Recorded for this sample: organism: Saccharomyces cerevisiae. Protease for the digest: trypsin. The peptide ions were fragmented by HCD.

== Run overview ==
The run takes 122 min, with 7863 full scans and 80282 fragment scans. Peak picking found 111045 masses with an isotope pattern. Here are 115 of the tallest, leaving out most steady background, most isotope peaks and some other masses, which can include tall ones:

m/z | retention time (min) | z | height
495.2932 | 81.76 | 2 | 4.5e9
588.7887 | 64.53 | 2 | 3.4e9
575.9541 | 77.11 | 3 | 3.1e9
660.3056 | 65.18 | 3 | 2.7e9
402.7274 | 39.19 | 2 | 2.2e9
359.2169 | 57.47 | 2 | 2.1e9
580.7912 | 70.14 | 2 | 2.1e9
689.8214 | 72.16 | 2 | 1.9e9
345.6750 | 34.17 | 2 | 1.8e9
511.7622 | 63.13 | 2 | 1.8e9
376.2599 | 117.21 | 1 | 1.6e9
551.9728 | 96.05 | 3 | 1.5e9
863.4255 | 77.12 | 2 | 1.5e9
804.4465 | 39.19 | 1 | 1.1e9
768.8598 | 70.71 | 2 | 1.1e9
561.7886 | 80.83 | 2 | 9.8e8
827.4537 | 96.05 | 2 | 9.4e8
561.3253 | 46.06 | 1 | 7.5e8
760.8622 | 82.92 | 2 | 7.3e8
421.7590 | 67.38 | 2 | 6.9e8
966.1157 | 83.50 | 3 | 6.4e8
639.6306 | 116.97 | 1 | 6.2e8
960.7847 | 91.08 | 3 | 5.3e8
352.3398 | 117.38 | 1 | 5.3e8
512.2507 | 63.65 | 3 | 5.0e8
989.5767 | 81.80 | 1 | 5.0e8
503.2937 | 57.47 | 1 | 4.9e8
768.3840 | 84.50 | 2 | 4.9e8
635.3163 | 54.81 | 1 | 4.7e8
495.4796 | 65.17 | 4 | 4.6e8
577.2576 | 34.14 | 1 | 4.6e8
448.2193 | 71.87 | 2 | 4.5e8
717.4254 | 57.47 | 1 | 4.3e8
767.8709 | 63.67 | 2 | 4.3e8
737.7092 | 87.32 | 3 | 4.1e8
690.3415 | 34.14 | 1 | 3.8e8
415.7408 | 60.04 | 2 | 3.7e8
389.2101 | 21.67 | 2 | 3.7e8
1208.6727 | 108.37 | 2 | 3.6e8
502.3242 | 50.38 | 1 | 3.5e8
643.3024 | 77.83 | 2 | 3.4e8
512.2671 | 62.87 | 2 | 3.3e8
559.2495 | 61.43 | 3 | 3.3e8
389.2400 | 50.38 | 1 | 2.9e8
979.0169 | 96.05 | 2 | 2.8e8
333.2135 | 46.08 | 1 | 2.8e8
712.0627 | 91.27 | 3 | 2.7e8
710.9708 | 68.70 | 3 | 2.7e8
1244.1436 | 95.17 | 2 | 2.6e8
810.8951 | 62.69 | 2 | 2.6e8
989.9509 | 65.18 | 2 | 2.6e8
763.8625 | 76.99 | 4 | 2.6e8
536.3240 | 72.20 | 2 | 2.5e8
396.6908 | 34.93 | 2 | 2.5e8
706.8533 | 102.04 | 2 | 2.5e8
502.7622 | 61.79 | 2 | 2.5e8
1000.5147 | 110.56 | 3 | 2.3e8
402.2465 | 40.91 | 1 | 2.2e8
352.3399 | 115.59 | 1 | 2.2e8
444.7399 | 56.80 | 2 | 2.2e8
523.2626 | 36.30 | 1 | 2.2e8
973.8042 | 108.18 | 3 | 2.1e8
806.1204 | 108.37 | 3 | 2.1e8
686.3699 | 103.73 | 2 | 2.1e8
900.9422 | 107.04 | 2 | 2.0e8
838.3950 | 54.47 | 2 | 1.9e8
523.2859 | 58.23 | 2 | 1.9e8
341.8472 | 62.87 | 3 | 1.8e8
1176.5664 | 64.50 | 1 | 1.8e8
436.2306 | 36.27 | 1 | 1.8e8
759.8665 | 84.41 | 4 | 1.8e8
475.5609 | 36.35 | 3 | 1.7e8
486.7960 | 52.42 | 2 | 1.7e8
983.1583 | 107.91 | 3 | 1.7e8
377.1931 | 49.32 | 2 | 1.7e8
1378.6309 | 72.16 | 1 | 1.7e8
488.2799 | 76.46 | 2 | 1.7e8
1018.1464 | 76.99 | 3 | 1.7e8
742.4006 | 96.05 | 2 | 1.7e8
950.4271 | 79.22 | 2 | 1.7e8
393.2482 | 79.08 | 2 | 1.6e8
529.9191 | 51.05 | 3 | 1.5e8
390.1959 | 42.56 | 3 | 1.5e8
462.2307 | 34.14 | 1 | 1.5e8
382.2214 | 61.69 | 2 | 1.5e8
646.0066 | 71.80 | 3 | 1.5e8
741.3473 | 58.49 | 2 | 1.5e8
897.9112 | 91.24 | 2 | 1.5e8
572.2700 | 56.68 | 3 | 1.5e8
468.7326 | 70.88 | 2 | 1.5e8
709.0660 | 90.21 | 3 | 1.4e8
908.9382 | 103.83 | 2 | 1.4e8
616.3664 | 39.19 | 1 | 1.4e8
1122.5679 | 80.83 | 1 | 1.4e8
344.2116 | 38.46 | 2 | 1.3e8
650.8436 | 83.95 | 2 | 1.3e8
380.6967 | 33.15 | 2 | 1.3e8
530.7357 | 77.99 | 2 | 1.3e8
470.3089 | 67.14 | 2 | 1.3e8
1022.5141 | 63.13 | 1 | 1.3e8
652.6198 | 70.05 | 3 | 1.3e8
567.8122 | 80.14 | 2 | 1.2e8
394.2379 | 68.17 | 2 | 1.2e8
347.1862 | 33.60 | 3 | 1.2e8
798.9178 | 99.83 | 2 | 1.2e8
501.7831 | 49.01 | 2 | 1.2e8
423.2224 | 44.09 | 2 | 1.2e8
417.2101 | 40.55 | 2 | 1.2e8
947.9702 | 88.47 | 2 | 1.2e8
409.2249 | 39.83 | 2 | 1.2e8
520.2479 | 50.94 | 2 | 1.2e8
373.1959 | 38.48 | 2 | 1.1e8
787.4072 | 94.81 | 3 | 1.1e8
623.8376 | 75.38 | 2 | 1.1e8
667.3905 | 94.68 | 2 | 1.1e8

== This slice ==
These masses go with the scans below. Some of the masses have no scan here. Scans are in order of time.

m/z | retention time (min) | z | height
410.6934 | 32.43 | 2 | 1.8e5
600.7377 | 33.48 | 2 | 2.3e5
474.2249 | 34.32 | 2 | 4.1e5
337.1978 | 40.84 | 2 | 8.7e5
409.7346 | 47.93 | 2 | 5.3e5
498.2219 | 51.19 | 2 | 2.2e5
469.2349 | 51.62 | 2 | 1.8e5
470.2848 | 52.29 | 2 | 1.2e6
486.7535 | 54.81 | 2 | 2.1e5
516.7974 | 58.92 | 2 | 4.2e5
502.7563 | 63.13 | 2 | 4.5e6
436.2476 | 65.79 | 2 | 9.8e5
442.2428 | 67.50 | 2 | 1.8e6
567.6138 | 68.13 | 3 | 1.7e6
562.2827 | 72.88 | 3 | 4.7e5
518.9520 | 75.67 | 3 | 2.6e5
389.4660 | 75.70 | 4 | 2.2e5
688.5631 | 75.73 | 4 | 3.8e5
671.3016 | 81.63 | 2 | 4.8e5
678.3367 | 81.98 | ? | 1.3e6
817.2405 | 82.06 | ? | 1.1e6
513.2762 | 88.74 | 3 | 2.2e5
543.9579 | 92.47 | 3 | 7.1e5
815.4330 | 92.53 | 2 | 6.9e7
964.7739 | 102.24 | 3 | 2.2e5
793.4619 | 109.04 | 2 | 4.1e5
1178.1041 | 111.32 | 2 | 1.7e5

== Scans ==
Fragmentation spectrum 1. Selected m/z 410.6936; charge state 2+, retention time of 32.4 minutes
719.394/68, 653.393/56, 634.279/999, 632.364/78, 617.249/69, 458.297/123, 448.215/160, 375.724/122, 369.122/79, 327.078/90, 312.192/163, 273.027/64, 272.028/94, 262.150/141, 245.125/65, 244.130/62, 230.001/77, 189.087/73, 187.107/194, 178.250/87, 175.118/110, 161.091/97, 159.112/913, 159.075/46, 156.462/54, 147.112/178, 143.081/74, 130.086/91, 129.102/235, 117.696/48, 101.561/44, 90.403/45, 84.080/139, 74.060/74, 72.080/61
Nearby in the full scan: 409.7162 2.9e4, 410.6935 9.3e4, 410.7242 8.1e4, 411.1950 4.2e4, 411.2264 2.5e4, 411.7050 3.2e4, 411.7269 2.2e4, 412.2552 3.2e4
Ions assigned:
175.12 y1+ +R
262.15 y2+ +S
448.22 y4+ +GE
634.28 y6+ +GE
187.11 b2+ +SV
244.13 b3+ +G
245.13 y2-NH3+
617.25 y6-NH3+
159.11 a2+
72.08 V immonium
Peptide: SVGEGESR
Probability: 98%

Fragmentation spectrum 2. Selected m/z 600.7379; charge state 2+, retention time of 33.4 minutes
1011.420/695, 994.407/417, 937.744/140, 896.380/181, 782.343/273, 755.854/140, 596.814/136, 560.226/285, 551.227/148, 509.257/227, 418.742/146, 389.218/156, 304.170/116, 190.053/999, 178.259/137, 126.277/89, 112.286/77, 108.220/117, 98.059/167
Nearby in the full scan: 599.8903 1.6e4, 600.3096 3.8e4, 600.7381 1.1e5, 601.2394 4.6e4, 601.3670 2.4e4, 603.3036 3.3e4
Ions assigned:
509.26 y5+
782.34 y8+ +GTD
896.38 y9+ +N
1011.42 y10+ +D
190.05 b1+ +(+42.01)-M(+15.99)
994.41 y10-NH3+
Peptide: (+42.01)-M(+15.99)DNGTDSSTSK
Probability: 90%

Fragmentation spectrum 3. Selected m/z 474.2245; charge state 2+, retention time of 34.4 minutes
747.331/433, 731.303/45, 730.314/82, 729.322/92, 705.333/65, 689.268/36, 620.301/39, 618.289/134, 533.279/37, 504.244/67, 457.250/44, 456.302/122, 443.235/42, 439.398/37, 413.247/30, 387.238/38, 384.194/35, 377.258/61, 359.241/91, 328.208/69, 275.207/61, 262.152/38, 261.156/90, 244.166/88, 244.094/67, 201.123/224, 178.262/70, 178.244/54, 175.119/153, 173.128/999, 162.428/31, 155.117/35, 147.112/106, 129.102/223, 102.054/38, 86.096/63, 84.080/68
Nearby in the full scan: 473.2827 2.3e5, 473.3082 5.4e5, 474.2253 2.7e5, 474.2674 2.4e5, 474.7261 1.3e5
Ions assigned:
147.11 y1+ +K
261.16 y2+ +N
504.24 y4+ +NE
618.29 y5+ +N
747.33 y6+ +E
201.12 b2+ +SL
129.10 y1-H2O+
729.32 y6-H2O+
730.31 y6-NH3+
173.13 a2+
244.09 internal EN
84.08 K-NH3 immonium
86.10 L/I immonium
102.05 E immonium
Peptide: SLENNENK
Probability: 99%

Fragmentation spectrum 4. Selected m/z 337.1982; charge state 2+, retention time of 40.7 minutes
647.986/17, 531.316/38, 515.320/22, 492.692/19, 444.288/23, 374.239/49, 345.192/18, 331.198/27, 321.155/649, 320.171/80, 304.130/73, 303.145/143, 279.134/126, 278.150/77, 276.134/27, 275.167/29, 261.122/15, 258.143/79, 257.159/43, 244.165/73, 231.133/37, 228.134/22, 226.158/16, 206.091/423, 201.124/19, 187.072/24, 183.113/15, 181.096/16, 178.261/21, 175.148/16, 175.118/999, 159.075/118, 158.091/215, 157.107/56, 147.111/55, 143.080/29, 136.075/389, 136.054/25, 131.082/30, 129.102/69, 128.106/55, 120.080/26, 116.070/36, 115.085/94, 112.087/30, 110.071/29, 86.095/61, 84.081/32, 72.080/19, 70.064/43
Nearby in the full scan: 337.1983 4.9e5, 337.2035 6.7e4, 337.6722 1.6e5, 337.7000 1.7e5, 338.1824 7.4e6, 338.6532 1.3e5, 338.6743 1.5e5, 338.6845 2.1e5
Ions assigned:
147.11 y1+ +K
244.17 y2+ +P
331.20 y3+ +S
444.29 y4+ +L
531.32 y5+ +S
143.08 b2+ +AA
129.10 y1-H2O+
257.16 y5-H2O++
115.09 a2+
70.06 P immonium
84.08 K-NH3 immonium
86.10 L/I immonium
Peptide: AASLSPK
Probability: 75%
Lower-ranked matches: anything else, 25%

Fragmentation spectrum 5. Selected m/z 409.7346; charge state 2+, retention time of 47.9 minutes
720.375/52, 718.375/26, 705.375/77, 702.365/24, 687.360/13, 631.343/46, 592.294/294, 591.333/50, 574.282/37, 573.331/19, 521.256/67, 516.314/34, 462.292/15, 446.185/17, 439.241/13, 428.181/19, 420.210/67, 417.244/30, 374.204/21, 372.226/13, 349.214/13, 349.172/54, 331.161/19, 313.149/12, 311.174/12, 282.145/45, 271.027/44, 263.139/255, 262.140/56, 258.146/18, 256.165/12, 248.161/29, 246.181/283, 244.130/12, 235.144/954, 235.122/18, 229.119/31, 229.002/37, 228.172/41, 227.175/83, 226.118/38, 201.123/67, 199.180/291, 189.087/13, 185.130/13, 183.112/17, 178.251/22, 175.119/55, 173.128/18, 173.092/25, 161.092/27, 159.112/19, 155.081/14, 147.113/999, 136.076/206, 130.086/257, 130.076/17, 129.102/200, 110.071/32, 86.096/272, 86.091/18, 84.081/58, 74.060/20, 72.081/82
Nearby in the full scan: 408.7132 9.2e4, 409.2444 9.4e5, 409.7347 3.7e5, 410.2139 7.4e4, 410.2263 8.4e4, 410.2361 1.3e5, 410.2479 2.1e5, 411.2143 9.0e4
Ions assigned:
147.11 y1+ +K
262.14 y2+ +D
349.17 y3+ +S
420.21 y4+ +A
521.26 y5+ +T
592.29 y6+ +A
705.38 y7+ +L
227.18 b2+ +LL
129.10 y1-H2O+
130.09 y1-NH3+
244.13 y2-H2O+
331.16 y3-H2O+
574.28 y6-H2O+
687.36 y7-H2O+
199.18 a2+
155.08 internal AT-H2O
173.09 internal AT
185.13 internal LA
74.06 T immonium
84.08 K-NH3 immonium
86.10 L/I immonium
Peptide: LLATASDK
Probability: 99%
Likely also present: TSDVIER, 2+, precursor 410.21. Ions: y1+ 175.12, b2+ 189.09, y3+ 417.24, y4+ 516.31, y5+ 631.34, y6+ 718.38

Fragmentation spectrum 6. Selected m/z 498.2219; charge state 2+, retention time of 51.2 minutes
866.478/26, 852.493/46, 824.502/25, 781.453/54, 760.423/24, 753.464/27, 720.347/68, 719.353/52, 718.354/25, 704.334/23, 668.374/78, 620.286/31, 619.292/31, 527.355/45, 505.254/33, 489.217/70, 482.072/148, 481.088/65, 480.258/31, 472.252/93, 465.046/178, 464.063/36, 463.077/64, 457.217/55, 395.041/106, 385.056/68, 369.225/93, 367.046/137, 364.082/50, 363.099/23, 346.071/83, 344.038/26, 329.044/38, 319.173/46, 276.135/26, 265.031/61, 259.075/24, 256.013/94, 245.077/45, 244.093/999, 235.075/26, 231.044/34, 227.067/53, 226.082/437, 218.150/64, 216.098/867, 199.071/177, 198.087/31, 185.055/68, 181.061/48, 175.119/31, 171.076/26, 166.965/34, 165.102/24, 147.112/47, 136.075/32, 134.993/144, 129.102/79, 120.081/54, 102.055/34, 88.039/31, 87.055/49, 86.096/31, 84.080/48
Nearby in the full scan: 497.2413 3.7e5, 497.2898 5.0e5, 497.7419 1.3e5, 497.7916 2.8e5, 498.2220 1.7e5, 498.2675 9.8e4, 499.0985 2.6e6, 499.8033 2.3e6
Ions assigned:
175.12 y1+ +R
319.17 y3+ +GS
505.25 y4+ +W
619.29 y5+ +N
720.35 y6+ +T
259.08 b2-NH3+
489.22 precursor-H2O++
87.06 N immonium
Peptide: QM(+15.99)TNWGSR
Probability: 90%

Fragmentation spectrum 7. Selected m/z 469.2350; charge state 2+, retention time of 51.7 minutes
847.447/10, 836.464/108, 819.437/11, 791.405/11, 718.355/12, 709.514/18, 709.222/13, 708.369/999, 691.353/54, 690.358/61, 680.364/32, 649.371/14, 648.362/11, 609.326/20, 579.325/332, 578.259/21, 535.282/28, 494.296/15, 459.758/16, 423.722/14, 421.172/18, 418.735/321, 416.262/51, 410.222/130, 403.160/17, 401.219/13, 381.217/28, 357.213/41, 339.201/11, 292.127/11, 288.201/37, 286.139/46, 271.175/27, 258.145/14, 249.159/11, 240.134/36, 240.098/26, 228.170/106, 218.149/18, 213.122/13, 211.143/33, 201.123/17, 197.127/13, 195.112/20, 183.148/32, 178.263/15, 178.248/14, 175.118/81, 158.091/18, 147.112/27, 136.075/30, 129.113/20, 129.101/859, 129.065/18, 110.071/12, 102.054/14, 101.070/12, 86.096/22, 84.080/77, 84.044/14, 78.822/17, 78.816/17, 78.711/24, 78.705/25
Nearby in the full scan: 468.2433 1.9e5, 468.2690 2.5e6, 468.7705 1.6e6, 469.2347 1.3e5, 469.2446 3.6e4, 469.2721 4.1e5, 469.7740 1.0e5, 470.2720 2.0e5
Ions assigned:
147.11 y1+ +K
218.15 y2+ +A
381.22 y3+ +Y
494.30 y4+ +I
609.33 y5+ +D
680.36 y6+ +A
129.10 y1-H2O+
201.12 y2-NH3+
791.41 y7-NH3+
240.10 b2-H2O+
102.05 a1+
84.04 E-H2O immonium
84.08 K-NH3 immonium
86.10 L/I immonium
101.07 Q immonium
136.08 Y immonium
Peptide: EQADIYAK
Probability: 90%

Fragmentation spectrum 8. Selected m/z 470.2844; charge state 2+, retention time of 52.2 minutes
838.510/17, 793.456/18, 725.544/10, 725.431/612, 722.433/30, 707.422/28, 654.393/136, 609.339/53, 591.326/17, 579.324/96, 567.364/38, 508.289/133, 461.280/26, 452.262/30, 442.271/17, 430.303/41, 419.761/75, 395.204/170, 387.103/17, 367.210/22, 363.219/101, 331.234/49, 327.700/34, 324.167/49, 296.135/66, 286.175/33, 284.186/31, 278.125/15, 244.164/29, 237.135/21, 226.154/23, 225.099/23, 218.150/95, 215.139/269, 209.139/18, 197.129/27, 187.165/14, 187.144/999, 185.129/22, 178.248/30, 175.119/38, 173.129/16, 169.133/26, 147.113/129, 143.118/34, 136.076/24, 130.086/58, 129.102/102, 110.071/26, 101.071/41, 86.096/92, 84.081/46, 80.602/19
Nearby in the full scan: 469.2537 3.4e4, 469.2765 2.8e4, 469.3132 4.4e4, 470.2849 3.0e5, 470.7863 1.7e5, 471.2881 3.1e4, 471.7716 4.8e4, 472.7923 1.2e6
Ions assigned:
147.11 y1+ +K
218.15 y2+ +A
331.23 y3+ +I
430.30 y4+ +V
567.36 y5+ +H
284.19 y5++
654.39 y6+ +S
327.70 y6++
725.43 y7+ +A
363.22 y7++
838.51 y8+ +L
419.76 y8++
215.14 b2+ +TL
286.18 b3+ +A
609.34 b6+ +SHV
793.46 b8+ +IA
129.10 y1-H2O+
130.09 y1-NH3+
707.42 y7-H2O+
197.13 b2-H2O+
591.33 b6-H2O+
187.14 a2+
461.28 precursor-H2O++
185.13 internal LA
209.14 internal HV-CO
225.10 internal SH
237.14 internal HV
278.13 internal ASH-H2O
296.14 internal ASH
324.17 internal SHV
395.20 internal ASHV
84.08 K-NH3 immonium
86.10 L/I immonium
110.07 H immonium
Peptide: TLASHVIAK
Probability: 99%

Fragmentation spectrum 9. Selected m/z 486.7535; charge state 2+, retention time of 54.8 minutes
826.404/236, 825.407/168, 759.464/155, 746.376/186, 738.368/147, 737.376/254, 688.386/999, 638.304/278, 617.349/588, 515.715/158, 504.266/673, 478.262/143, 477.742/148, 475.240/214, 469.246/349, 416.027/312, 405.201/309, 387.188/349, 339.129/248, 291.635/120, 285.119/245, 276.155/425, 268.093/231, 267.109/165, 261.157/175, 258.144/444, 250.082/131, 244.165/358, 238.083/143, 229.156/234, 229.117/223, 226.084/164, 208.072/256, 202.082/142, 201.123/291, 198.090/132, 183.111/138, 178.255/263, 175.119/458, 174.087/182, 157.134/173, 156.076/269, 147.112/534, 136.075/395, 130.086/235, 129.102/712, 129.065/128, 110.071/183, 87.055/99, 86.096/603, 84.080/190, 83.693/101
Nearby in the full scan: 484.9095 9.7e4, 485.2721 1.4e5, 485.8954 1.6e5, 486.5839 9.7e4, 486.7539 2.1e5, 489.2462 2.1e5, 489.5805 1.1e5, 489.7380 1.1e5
Ions assigned:
147.11 y1+ +K
276.16 y2+ +E
405.20 y3+ +E
504.27 y4+ +V
617.35 y5+ +I
688.39 y6+ +A
285.12 b2+ +(+42.01)-NQ
469.25 b4+ +AI
826.40 b7+ +VEE
129.10 y1-H2O+
130.09 y1-NH3+
258.14 y2-H2O+
387.19 y3-H2O+
267.11 b2-H2O+
268.09 b2-NH3+
339.13 b3-NH3+
129.07 a1+
477.74 precursor-H2O++
201.12 internal VE-CO
229.12 internal VE
84.08 K-NH3 immonium
86.10 L/I immonium
87.06 N immonium
Peptide: (+42.01)-NQAIVEEK
Probability: 70%
Lower-ranked matches: anything else, 30%

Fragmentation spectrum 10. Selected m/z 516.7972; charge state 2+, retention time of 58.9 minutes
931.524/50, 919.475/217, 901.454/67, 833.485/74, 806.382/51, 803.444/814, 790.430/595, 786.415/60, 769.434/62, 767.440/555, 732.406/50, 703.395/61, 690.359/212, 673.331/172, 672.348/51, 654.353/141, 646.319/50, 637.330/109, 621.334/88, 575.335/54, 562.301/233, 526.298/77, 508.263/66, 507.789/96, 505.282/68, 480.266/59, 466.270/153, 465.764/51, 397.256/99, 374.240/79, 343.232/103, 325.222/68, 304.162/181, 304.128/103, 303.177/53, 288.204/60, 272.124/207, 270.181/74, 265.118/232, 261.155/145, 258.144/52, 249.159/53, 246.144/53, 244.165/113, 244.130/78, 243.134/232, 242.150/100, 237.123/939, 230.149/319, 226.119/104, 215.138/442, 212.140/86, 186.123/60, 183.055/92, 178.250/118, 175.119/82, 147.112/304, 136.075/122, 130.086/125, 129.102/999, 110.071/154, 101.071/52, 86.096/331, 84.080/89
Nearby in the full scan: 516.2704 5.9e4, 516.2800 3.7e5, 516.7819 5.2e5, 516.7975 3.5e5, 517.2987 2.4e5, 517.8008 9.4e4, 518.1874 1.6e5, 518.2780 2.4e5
Ions assigned:
147.11 y1+ +K
261.16 y2+ +N
374.24 y3+ +L
505.28 y4+ +M
562.30 y5+ +G
690.36 y6+ +Q
803.44 y7+ +L
466.27 y8++ +K
230.15 b2+ +TK
343.23 b3+ +L
129.10 y1-H2O+
130.09 y1-NH3+
244.13 y2-NH3+
673.33 y6-NH3+
786.42 y7-NH3+
212.14 b2-H2O+
325.22 b3-H2O+
507.79 precursor-H2O++
84.08 K-NH3 immonium
86.10 L/I immonium
101.07 Q immonium
Peptide: TKLQGMLNK
Probability: 99%
Likely also present: TYLQEHIK, 2+, precursor 516.28. Ions: b2+ 265.12, y3+ 397.26, y4+ 526.30, y5+ 654.35, y6+ 767.44

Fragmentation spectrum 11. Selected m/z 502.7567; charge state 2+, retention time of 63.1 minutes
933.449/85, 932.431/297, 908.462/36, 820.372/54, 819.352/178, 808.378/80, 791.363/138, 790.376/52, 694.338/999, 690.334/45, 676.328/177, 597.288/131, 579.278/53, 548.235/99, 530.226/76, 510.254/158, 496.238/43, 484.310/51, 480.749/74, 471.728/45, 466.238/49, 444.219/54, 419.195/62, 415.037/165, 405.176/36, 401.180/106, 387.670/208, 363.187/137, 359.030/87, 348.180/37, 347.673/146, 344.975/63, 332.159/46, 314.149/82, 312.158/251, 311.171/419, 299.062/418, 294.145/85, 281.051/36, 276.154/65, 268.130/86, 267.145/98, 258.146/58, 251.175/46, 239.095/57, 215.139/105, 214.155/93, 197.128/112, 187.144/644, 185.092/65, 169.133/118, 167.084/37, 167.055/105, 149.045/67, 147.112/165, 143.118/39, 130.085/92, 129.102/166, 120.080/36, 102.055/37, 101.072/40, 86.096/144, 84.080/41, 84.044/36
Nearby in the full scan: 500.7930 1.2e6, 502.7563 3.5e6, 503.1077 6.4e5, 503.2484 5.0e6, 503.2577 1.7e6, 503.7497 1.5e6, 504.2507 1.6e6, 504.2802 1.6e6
Ions assigned:
147.11 y1+ +K
510.25 y4+ +TFD
597.29 y5+ +S
694.34 y6+ +P
347.67 y6++
808.38 y7+ +N
197.13 b2+ +PV
311.17 b3+ +N
129.10 y1-H2O+
130.09 y1-NH3+
676.33 y6-H2O+
790.38 y7-H2O+
791.36 y7-NH3+
294.15 b3-NH3+
579.28 b6-NH3+
169.13 a2+
548.24 internal PSTFD
84.08 K-NH3 immonium
120.08 F immonium
Peptide: PVNPSTFDK
Probability: 99%

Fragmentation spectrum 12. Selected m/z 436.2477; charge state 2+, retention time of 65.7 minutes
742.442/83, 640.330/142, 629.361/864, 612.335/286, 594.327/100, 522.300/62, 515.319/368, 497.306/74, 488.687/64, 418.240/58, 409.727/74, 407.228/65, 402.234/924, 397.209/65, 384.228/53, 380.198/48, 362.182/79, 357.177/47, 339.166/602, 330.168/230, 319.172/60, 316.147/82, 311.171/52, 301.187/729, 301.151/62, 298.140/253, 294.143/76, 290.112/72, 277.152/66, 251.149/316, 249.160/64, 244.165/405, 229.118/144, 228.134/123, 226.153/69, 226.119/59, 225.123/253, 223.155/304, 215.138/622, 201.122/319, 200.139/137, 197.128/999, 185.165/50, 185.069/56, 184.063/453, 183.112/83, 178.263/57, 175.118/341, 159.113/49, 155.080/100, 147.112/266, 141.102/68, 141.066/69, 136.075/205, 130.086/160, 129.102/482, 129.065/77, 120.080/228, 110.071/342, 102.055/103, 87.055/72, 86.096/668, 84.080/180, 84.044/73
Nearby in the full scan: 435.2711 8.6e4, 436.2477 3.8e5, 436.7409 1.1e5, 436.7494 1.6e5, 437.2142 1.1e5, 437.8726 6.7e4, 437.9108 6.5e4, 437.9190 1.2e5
Ions assigned:
147.11 y1+ +K
244.17 y2+ +P
301.19 y3+ +G
402.23 y4+ +T
515.32 y5+ +L
629.36 y6+ +N
742.44 y7+ +L
357.18 b3+ +ELN
129.10 y1-H2O+
130.09 y1-NH3+
226.15 y2-H2O+
384.23 y4-H2O+
497.31 y5-H2O+
249.16 y5-H2O++
612.34 y6-NH3+
225.12 b2-H2O+
339.17 b3-H2O+
102.06 a1+
215.14 a2+
155.08 internal GP
200.14 internal LN-CO
228.13 internal LN
84.04 E-H2O immonium
84.08 K-NH3 immonium
86.10 L/I immonium
87.06 N immonium
Peptide: ELNLTGPK
Probability: 99%

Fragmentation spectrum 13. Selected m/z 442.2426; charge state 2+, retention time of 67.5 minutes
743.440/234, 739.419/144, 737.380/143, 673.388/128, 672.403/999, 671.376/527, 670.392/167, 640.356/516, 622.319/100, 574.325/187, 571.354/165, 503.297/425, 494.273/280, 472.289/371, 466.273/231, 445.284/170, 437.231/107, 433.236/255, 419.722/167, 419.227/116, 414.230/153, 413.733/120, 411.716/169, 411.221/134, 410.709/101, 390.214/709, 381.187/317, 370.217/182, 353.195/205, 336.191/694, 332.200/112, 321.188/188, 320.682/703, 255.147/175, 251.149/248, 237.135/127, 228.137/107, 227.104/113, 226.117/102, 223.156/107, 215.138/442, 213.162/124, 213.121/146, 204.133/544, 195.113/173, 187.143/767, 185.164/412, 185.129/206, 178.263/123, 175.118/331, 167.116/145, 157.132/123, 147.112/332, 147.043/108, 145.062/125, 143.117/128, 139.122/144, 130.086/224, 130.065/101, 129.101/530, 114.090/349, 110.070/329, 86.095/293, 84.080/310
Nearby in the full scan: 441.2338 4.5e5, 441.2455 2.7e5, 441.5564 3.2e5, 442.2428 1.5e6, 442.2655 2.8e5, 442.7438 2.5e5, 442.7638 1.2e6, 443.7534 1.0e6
Ions assigned:
147.11 y1+ +K
204.13 y2+ +G
390.21 y3+ +W
503.30 y4+ +L
640.36 y5+ +H
320.68 y5++
739.42 y6+ +V
370.22 y6++
413.73 y7++ +S
145.06 b2+ +GS
381.19 b4+ +VH
494.27 b5+ +L
737.38 b7+ +WG
129.10 y1-H2O+
130.09 y1-NH3+
226.12 b3-H2O+
353.20 a4+
433.24 precursor-H2O++
437.23 internal HLW
84.08 K-NH3 immonium
86.10 L/I immonium
110.07 H immonium
Peptide: GSVHLWGK
Probability: 99%

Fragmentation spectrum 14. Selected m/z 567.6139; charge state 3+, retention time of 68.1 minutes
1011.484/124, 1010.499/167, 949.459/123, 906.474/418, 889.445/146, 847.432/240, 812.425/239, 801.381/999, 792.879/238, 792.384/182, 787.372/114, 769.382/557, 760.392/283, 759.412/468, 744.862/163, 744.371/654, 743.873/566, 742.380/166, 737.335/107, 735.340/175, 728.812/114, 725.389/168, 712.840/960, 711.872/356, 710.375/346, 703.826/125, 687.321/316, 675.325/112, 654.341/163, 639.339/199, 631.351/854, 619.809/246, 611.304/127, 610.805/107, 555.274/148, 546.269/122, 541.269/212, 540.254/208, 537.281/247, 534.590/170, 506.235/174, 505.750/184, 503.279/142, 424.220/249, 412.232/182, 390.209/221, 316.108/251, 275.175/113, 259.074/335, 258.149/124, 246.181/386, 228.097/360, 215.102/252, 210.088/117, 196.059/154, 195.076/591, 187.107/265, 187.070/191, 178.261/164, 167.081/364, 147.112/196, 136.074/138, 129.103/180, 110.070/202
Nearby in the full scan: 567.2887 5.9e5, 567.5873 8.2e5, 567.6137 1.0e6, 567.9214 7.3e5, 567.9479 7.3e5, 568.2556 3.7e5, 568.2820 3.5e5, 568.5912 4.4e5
Ions assigned:
147.11 y1+ +K
275.18 y2+ +Q
412.23 y3+ +H
541.27 y4+ +E
725.39 y6+ +AL
812.43 y7+ +S
687.32 y11++
743.87 y12++ +L
801.38 y13++ +D
534.59 y13+++
215.10 b2+ +VD
129.10 y1-H2O+
258.15 y2-NH3+
711.87 y12-CH4SO++
769.38 y13-CH4SO++
792.38 y13-H2O++
792.88 y13-NH3++
187.11 a2+
546.27 internal LM(+15.99)RE
110.07 H immonium
744.37 y12++ isotope
Peptide: VDLM(+15.99)REESALEHQK
Probability: 99%

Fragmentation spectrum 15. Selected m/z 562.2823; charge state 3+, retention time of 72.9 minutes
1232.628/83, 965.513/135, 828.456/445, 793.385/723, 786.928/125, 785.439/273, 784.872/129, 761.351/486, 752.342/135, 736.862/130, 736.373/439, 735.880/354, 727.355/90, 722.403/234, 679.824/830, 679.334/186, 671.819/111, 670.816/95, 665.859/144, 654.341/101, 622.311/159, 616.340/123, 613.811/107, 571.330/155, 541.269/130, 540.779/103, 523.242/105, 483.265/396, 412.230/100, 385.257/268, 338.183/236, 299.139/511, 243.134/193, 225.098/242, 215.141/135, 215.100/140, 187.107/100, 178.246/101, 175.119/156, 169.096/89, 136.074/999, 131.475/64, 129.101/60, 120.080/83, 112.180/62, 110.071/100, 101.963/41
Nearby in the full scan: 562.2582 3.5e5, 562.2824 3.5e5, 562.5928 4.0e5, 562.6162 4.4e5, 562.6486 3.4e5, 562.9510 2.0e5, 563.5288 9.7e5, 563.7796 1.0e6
Compared with scan 14, this peptide measures about 15.99 Da lighter. Shared peaks include that scan's b2+, y3+ and y4+. Moved by the same mass, divided by the ion's charge: that scan's y11++ to 679.33, y12++ to 735.88, y13++ to 793.39.
Ions assigned:
412.23 y3+ +HQK
541.27 y4+ +E
613.81 y10++
679.33 y11++ +M
735.88 y12++ +L
793.39 y13++ +D
215.10 b2+ +VD
129.10 y1-H2O+
670.82 y11-NH3++
784.87 y13-NH3++
727.36 b6-NH3+
761.35 b13-NH3++
187.11 a2+
110.07 H immonium
Peptide: VDLMREESALEHQK
Probability: 90%

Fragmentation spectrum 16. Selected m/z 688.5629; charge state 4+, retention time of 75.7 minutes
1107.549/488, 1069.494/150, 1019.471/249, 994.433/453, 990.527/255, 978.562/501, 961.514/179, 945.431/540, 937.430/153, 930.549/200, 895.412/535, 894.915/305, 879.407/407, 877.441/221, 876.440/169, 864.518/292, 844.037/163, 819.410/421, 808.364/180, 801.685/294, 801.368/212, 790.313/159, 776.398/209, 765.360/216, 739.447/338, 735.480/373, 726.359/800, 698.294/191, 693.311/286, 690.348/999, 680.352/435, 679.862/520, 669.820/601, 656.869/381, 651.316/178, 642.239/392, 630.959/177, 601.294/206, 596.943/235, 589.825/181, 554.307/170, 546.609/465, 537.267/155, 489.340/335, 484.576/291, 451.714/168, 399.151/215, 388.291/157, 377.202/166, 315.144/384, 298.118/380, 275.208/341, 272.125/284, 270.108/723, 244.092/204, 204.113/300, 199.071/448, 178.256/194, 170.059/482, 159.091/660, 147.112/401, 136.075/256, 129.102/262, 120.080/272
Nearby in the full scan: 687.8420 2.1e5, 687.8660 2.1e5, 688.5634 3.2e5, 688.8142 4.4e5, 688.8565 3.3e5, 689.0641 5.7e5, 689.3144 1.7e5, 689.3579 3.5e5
Ions assigned:
147.11 y1+ +K
377.20 y3+ +TE
651.32 y5+ +HH
765.36 y6+ +N
451.71 y7++ +H
601.29 y10++ +EGL
669.82 y11++ +H
726.36 y12++ +L
484.58 y12+++
819.41 y14++ +SV
546.61 y14+++
894.92 y15++ +C[+47.9847]
596.94 y15+++
945.43 y16++ +T
1069.49 y18++ +TF
315.14 b2+ +WQ
129.10 y1-H2O+
298.12 b2-NH3+
698.29 b6-NH3+
120.08 F immonium
159.09 W immonium
895.41 y15++ isotope
Peptide: WQQGNTFTC[+47.9847]SVLHEGLHNHHTEK
Probability: 40%
Lower-ranked matches: anything else, 60%

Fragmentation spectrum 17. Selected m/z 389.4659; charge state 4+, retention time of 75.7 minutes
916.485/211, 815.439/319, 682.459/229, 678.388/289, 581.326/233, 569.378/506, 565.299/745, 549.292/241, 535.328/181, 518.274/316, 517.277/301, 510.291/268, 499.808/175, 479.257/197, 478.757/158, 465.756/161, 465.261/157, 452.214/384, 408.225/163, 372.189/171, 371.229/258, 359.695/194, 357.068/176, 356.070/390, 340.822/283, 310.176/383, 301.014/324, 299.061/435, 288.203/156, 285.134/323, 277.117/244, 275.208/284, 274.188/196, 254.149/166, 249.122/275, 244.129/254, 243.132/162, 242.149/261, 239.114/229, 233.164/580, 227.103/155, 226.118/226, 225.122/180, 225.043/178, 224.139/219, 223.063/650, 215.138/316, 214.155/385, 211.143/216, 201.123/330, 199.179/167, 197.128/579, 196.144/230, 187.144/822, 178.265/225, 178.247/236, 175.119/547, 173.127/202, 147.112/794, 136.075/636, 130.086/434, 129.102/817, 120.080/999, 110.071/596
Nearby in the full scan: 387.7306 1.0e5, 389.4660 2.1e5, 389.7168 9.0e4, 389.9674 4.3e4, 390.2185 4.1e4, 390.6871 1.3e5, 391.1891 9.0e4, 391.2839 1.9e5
Ions assigned:
147.11 y1+ +K
310.18 y2+ +Y
510.29 y4+ +SL
581.33 y5+ +A
359.70 y6++ +H
815.44 y7+ +P
408.23 y7++
916.49 y8+ +T
242.15 b2+ +QL
129.10 y1-H2O+
130.09 y1-NH3+
518.27 y9-H2O++
224.14 b2-H2O+
225.12 b2-NH3+
478.76 b8-H2O++
214.16 a2+
110.07 H immonium
120.08 F immonium
136.08 Y immonium
Peptide: QLLFHTPHASLYK
Probability: 99%

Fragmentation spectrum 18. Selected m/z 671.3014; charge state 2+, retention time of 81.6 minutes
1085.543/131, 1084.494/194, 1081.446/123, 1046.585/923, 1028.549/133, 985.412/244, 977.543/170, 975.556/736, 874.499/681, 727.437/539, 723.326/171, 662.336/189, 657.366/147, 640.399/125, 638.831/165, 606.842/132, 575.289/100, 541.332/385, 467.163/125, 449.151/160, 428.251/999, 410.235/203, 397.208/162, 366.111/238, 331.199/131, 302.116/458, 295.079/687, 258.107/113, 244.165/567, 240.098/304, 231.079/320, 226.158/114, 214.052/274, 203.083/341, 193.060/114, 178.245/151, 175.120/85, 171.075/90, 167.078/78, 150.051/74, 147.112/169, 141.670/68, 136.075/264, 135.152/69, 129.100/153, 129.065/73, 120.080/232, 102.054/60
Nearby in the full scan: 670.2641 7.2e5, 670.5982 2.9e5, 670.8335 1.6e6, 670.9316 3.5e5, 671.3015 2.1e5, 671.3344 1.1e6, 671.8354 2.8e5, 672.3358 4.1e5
Ions assigned:
147.11 y1+ +K
723.33 y6+
985.41 y8+ +DF
1084.49 y9+ +V
258.11 b2+ +EQ
1081.45 b9+
129.10 y1-H2O+
240.10 b2-H2O+
102.05 a1+
120.08 F immonium
Peptide: EQVDFDEFANK
Probability: 75%
Lower-ranked matches: anything else, 25%

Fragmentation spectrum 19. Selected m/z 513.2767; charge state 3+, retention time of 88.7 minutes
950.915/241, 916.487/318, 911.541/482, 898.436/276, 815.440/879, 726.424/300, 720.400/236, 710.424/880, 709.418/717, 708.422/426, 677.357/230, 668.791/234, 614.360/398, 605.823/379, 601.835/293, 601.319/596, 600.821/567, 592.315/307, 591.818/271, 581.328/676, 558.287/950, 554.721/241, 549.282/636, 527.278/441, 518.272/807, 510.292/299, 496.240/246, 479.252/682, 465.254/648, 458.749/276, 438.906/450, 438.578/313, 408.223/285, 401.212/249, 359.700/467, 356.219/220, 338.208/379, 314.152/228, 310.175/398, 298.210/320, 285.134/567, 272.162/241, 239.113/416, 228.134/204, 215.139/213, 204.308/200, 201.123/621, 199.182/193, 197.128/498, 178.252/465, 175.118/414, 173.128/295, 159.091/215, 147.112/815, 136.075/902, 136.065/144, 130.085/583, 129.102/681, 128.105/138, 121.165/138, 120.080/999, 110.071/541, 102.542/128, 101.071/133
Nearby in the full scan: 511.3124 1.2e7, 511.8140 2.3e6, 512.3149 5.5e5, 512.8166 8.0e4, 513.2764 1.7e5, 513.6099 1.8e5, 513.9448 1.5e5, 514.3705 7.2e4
Relative to scan 17, this peptide measures about 17.03 Da lighter. Recurring here: that scan's y1+, y2+, y4+, y5+, y6++, y7+, y7++ and y8+.
Ions assigned:
147.11 y1+ +K
310.18 y2+ +Y
510.29 y4+ +SL
581.33 y5+ +A
359.70 y6++ +H
815.44 y7+ +P
408.22 y7++
916.49 y8+ +T
458.75 y8++
527.28 y9++ +H
600.82 y10++ +F
338.21 b3+ +(-17.03)-QLL
479.25 b8++
558.29 b10++ +AS
129.10 y1-H2O+
130.09 y1-NH3+
518.27 y9-H2O++
549.28 b10-H2O++
605.82 b11-H2O++
197.13 a2+
173.13 internal SL-CO
201.12 internal SL
239.11 internal HT
272.16 internal ASL
285.13 internal FH
101.07 Q immonium
110.07 H immonium
120.08 F immonium
136.08 Y immonium
601.32 y10++ isotope
Peptide: (-17.03)-QLLFHTPHASLYK
Probability: 99%

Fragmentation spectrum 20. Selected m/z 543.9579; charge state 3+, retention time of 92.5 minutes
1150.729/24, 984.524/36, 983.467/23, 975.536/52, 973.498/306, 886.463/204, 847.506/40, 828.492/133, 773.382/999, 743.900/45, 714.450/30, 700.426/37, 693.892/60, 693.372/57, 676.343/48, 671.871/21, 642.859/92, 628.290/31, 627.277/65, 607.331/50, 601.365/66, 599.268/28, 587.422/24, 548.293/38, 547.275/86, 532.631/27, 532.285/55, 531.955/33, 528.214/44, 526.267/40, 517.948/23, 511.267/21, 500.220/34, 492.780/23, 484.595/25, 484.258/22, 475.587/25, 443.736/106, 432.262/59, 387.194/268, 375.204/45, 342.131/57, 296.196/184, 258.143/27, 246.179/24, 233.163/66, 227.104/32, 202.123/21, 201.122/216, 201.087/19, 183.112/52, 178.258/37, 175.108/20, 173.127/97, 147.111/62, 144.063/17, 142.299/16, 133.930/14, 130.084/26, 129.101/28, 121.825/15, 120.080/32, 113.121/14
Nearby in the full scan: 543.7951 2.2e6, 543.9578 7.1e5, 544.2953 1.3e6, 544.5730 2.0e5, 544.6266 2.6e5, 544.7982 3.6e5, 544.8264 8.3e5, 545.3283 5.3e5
Ions assigned:
147.11 y1+ +K
700.43 y6+
847.51 y7+ +F
492.78 y8++ +H
607.33 y10++ +TQ
642.86 y11++ +A
693.37 y12++ +T
743.90 y13++ +T
144.06 b1+ +(+42.01)-T
129.10 y1-H2O+
130.08 y1-NH3+
258.14 y2-NH3+
548.29 y9-NH3++
227.10 b2-H2O+
628.29 b6-H2O+
120.08 F immonium
Peptide: (+42.01)-TTTATQHFAQLLQK
Probability: 90%

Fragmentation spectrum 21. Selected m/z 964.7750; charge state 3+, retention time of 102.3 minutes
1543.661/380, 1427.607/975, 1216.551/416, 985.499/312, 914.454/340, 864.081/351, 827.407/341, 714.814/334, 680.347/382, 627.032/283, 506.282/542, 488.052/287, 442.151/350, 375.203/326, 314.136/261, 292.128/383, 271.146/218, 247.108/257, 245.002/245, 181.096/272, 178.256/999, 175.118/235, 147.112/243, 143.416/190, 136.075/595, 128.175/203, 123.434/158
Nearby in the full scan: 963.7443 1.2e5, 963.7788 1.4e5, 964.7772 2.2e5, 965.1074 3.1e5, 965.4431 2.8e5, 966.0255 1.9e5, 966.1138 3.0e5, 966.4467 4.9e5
Ions assigned:
175.12 y1+ +R
506.28 y4+ +PPH
680.35 y6+ +SS
827.41 y7+ +F
914.45 y8+ +S
985.50 y9+ +A
1427.61 y13+
292.13 b2+ +YQ
375.20 internal IFN
136.08 Y immonium
Peptide: YQQSQDIFNIIDPDDDASFSSPPHR
Probability: 90%

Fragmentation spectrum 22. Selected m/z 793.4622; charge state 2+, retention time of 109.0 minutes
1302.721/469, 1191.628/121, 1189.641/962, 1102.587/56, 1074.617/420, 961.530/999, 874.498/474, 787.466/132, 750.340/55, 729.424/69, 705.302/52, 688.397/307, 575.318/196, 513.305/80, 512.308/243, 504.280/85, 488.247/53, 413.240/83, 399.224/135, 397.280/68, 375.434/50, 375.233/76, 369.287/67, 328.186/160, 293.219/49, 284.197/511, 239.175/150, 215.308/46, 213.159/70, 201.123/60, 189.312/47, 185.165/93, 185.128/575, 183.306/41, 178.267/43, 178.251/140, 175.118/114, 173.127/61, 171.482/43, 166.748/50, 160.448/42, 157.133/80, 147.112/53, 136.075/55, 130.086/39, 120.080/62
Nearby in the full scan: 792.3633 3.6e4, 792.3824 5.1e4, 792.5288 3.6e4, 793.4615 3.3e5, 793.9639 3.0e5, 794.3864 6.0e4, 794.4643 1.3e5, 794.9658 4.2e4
Ions assigned:
175.12 y1+ +R
375.23 y3+ +SI
504.28 y4+ +E
575.32 y5+ +A
688.40 y6+ +L
787.47 y7+ +V
874.50 y8+ +S
961.53 y9+ +S
1074.62 y10+ +I
1189.64 y11+ +D
1302.72 y12+ +I
185.13 b2+ +LA
284.20 b3+ +V
397.28 b4+ +I
512.31 b5+ +D
157.13 a2+
369.29 a4+
173.13 internal IS-CO
185.17 internal VI-CO
201.12 internal IS
213.16 internal VI
328.19 internal VID
399.22 internal AVID
413.24 internal VLAE
Peptide: LAVIDISSVLAESIR
Probability: 99%

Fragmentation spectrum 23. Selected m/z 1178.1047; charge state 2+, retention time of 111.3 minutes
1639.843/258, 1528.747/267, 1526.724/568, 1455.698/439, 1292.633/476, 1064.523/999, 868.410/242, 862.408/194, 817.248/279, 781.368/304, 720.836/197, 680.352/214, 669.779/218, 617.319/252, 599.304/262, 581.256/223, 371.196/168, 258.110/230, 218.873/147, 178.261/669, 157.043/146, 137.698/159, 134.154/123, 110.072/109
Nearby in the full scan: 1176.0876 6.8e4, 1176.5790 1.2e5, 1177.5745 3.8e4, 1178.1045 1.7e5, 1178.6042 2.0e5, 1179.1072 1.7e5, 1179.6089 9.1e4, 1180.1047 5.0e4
Ions assigned:
581.26 y5+
781.37 y7+ +SL
868.41 y8+ +S
1064.52 y10+ +PV
1292.63 y12+ +DL
1455.70 y13+ +Y
1526.72 y14+ +A
1639.84 y15+ +I
617.32 b6+
258.11 b3-H2O+
371.20 b4-H2O+
599.30 b6-H2O+
Peptide: TSSILDVIAYDLPVSSLDFDGK
Probability: 90%

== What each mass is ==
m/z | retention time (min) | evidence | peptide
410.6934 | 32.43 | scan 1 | SVGEGESR
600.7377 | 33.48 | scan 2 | (+42.01)-M(+15.99)DNGTDSSTSK
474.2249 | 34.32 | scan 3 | SLENNENK
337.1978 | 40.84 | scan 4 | AASLSPK (uncertain)
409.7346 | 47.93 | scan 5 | LLATASDK
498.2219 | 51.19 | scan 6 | QM(+15.99)TNWGSR
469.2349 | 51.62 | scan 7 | EQADIYAK
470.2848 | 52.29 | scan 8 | TLASHVIAK
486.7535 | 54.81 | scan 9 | (+42.01)-NQAIVEEK (uncertain)
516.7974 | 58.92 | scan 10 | TKLQGMLNK
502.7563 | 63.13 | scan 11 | PVNPSTFDK
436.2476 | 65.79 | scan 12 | ELNLTGPK
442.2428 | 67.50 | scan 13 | GSVHLWGK
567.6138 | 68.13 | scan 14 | VDLM(+15.99)REESALEHQK
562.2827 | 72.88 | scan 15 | VDLMREESALEHQK
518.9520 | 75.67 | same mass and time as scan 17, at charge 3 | QLLFHTPHASLYK
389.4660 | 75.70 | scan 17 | QLLFHTPHASLYK
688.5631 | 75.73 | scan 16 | WQQGNTFTC[+47.9847]SVLHEGLHNHHTEK (only a guess)
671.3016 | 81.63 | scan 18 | EQVDFDEFANK (uncertain)
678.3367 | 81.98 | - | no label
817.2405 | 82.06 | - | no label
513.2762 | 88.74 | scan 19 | (-17.03)-QLLFHTPHASLYK
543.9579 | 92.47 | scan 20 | (+42.01)-TTTATQHFAQLLQK
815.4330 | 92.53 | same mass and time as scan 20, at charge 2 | (+42.01)-TTTATQHFAQLLQK
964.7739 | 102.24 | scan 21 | YQQSQDIFNIIDPDDDASFSSPPHR
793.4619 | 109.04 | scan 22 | LAVIDISSVLAESIR
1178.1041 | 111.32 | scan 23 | TSSILDVIAYDLPVSSLDFDGK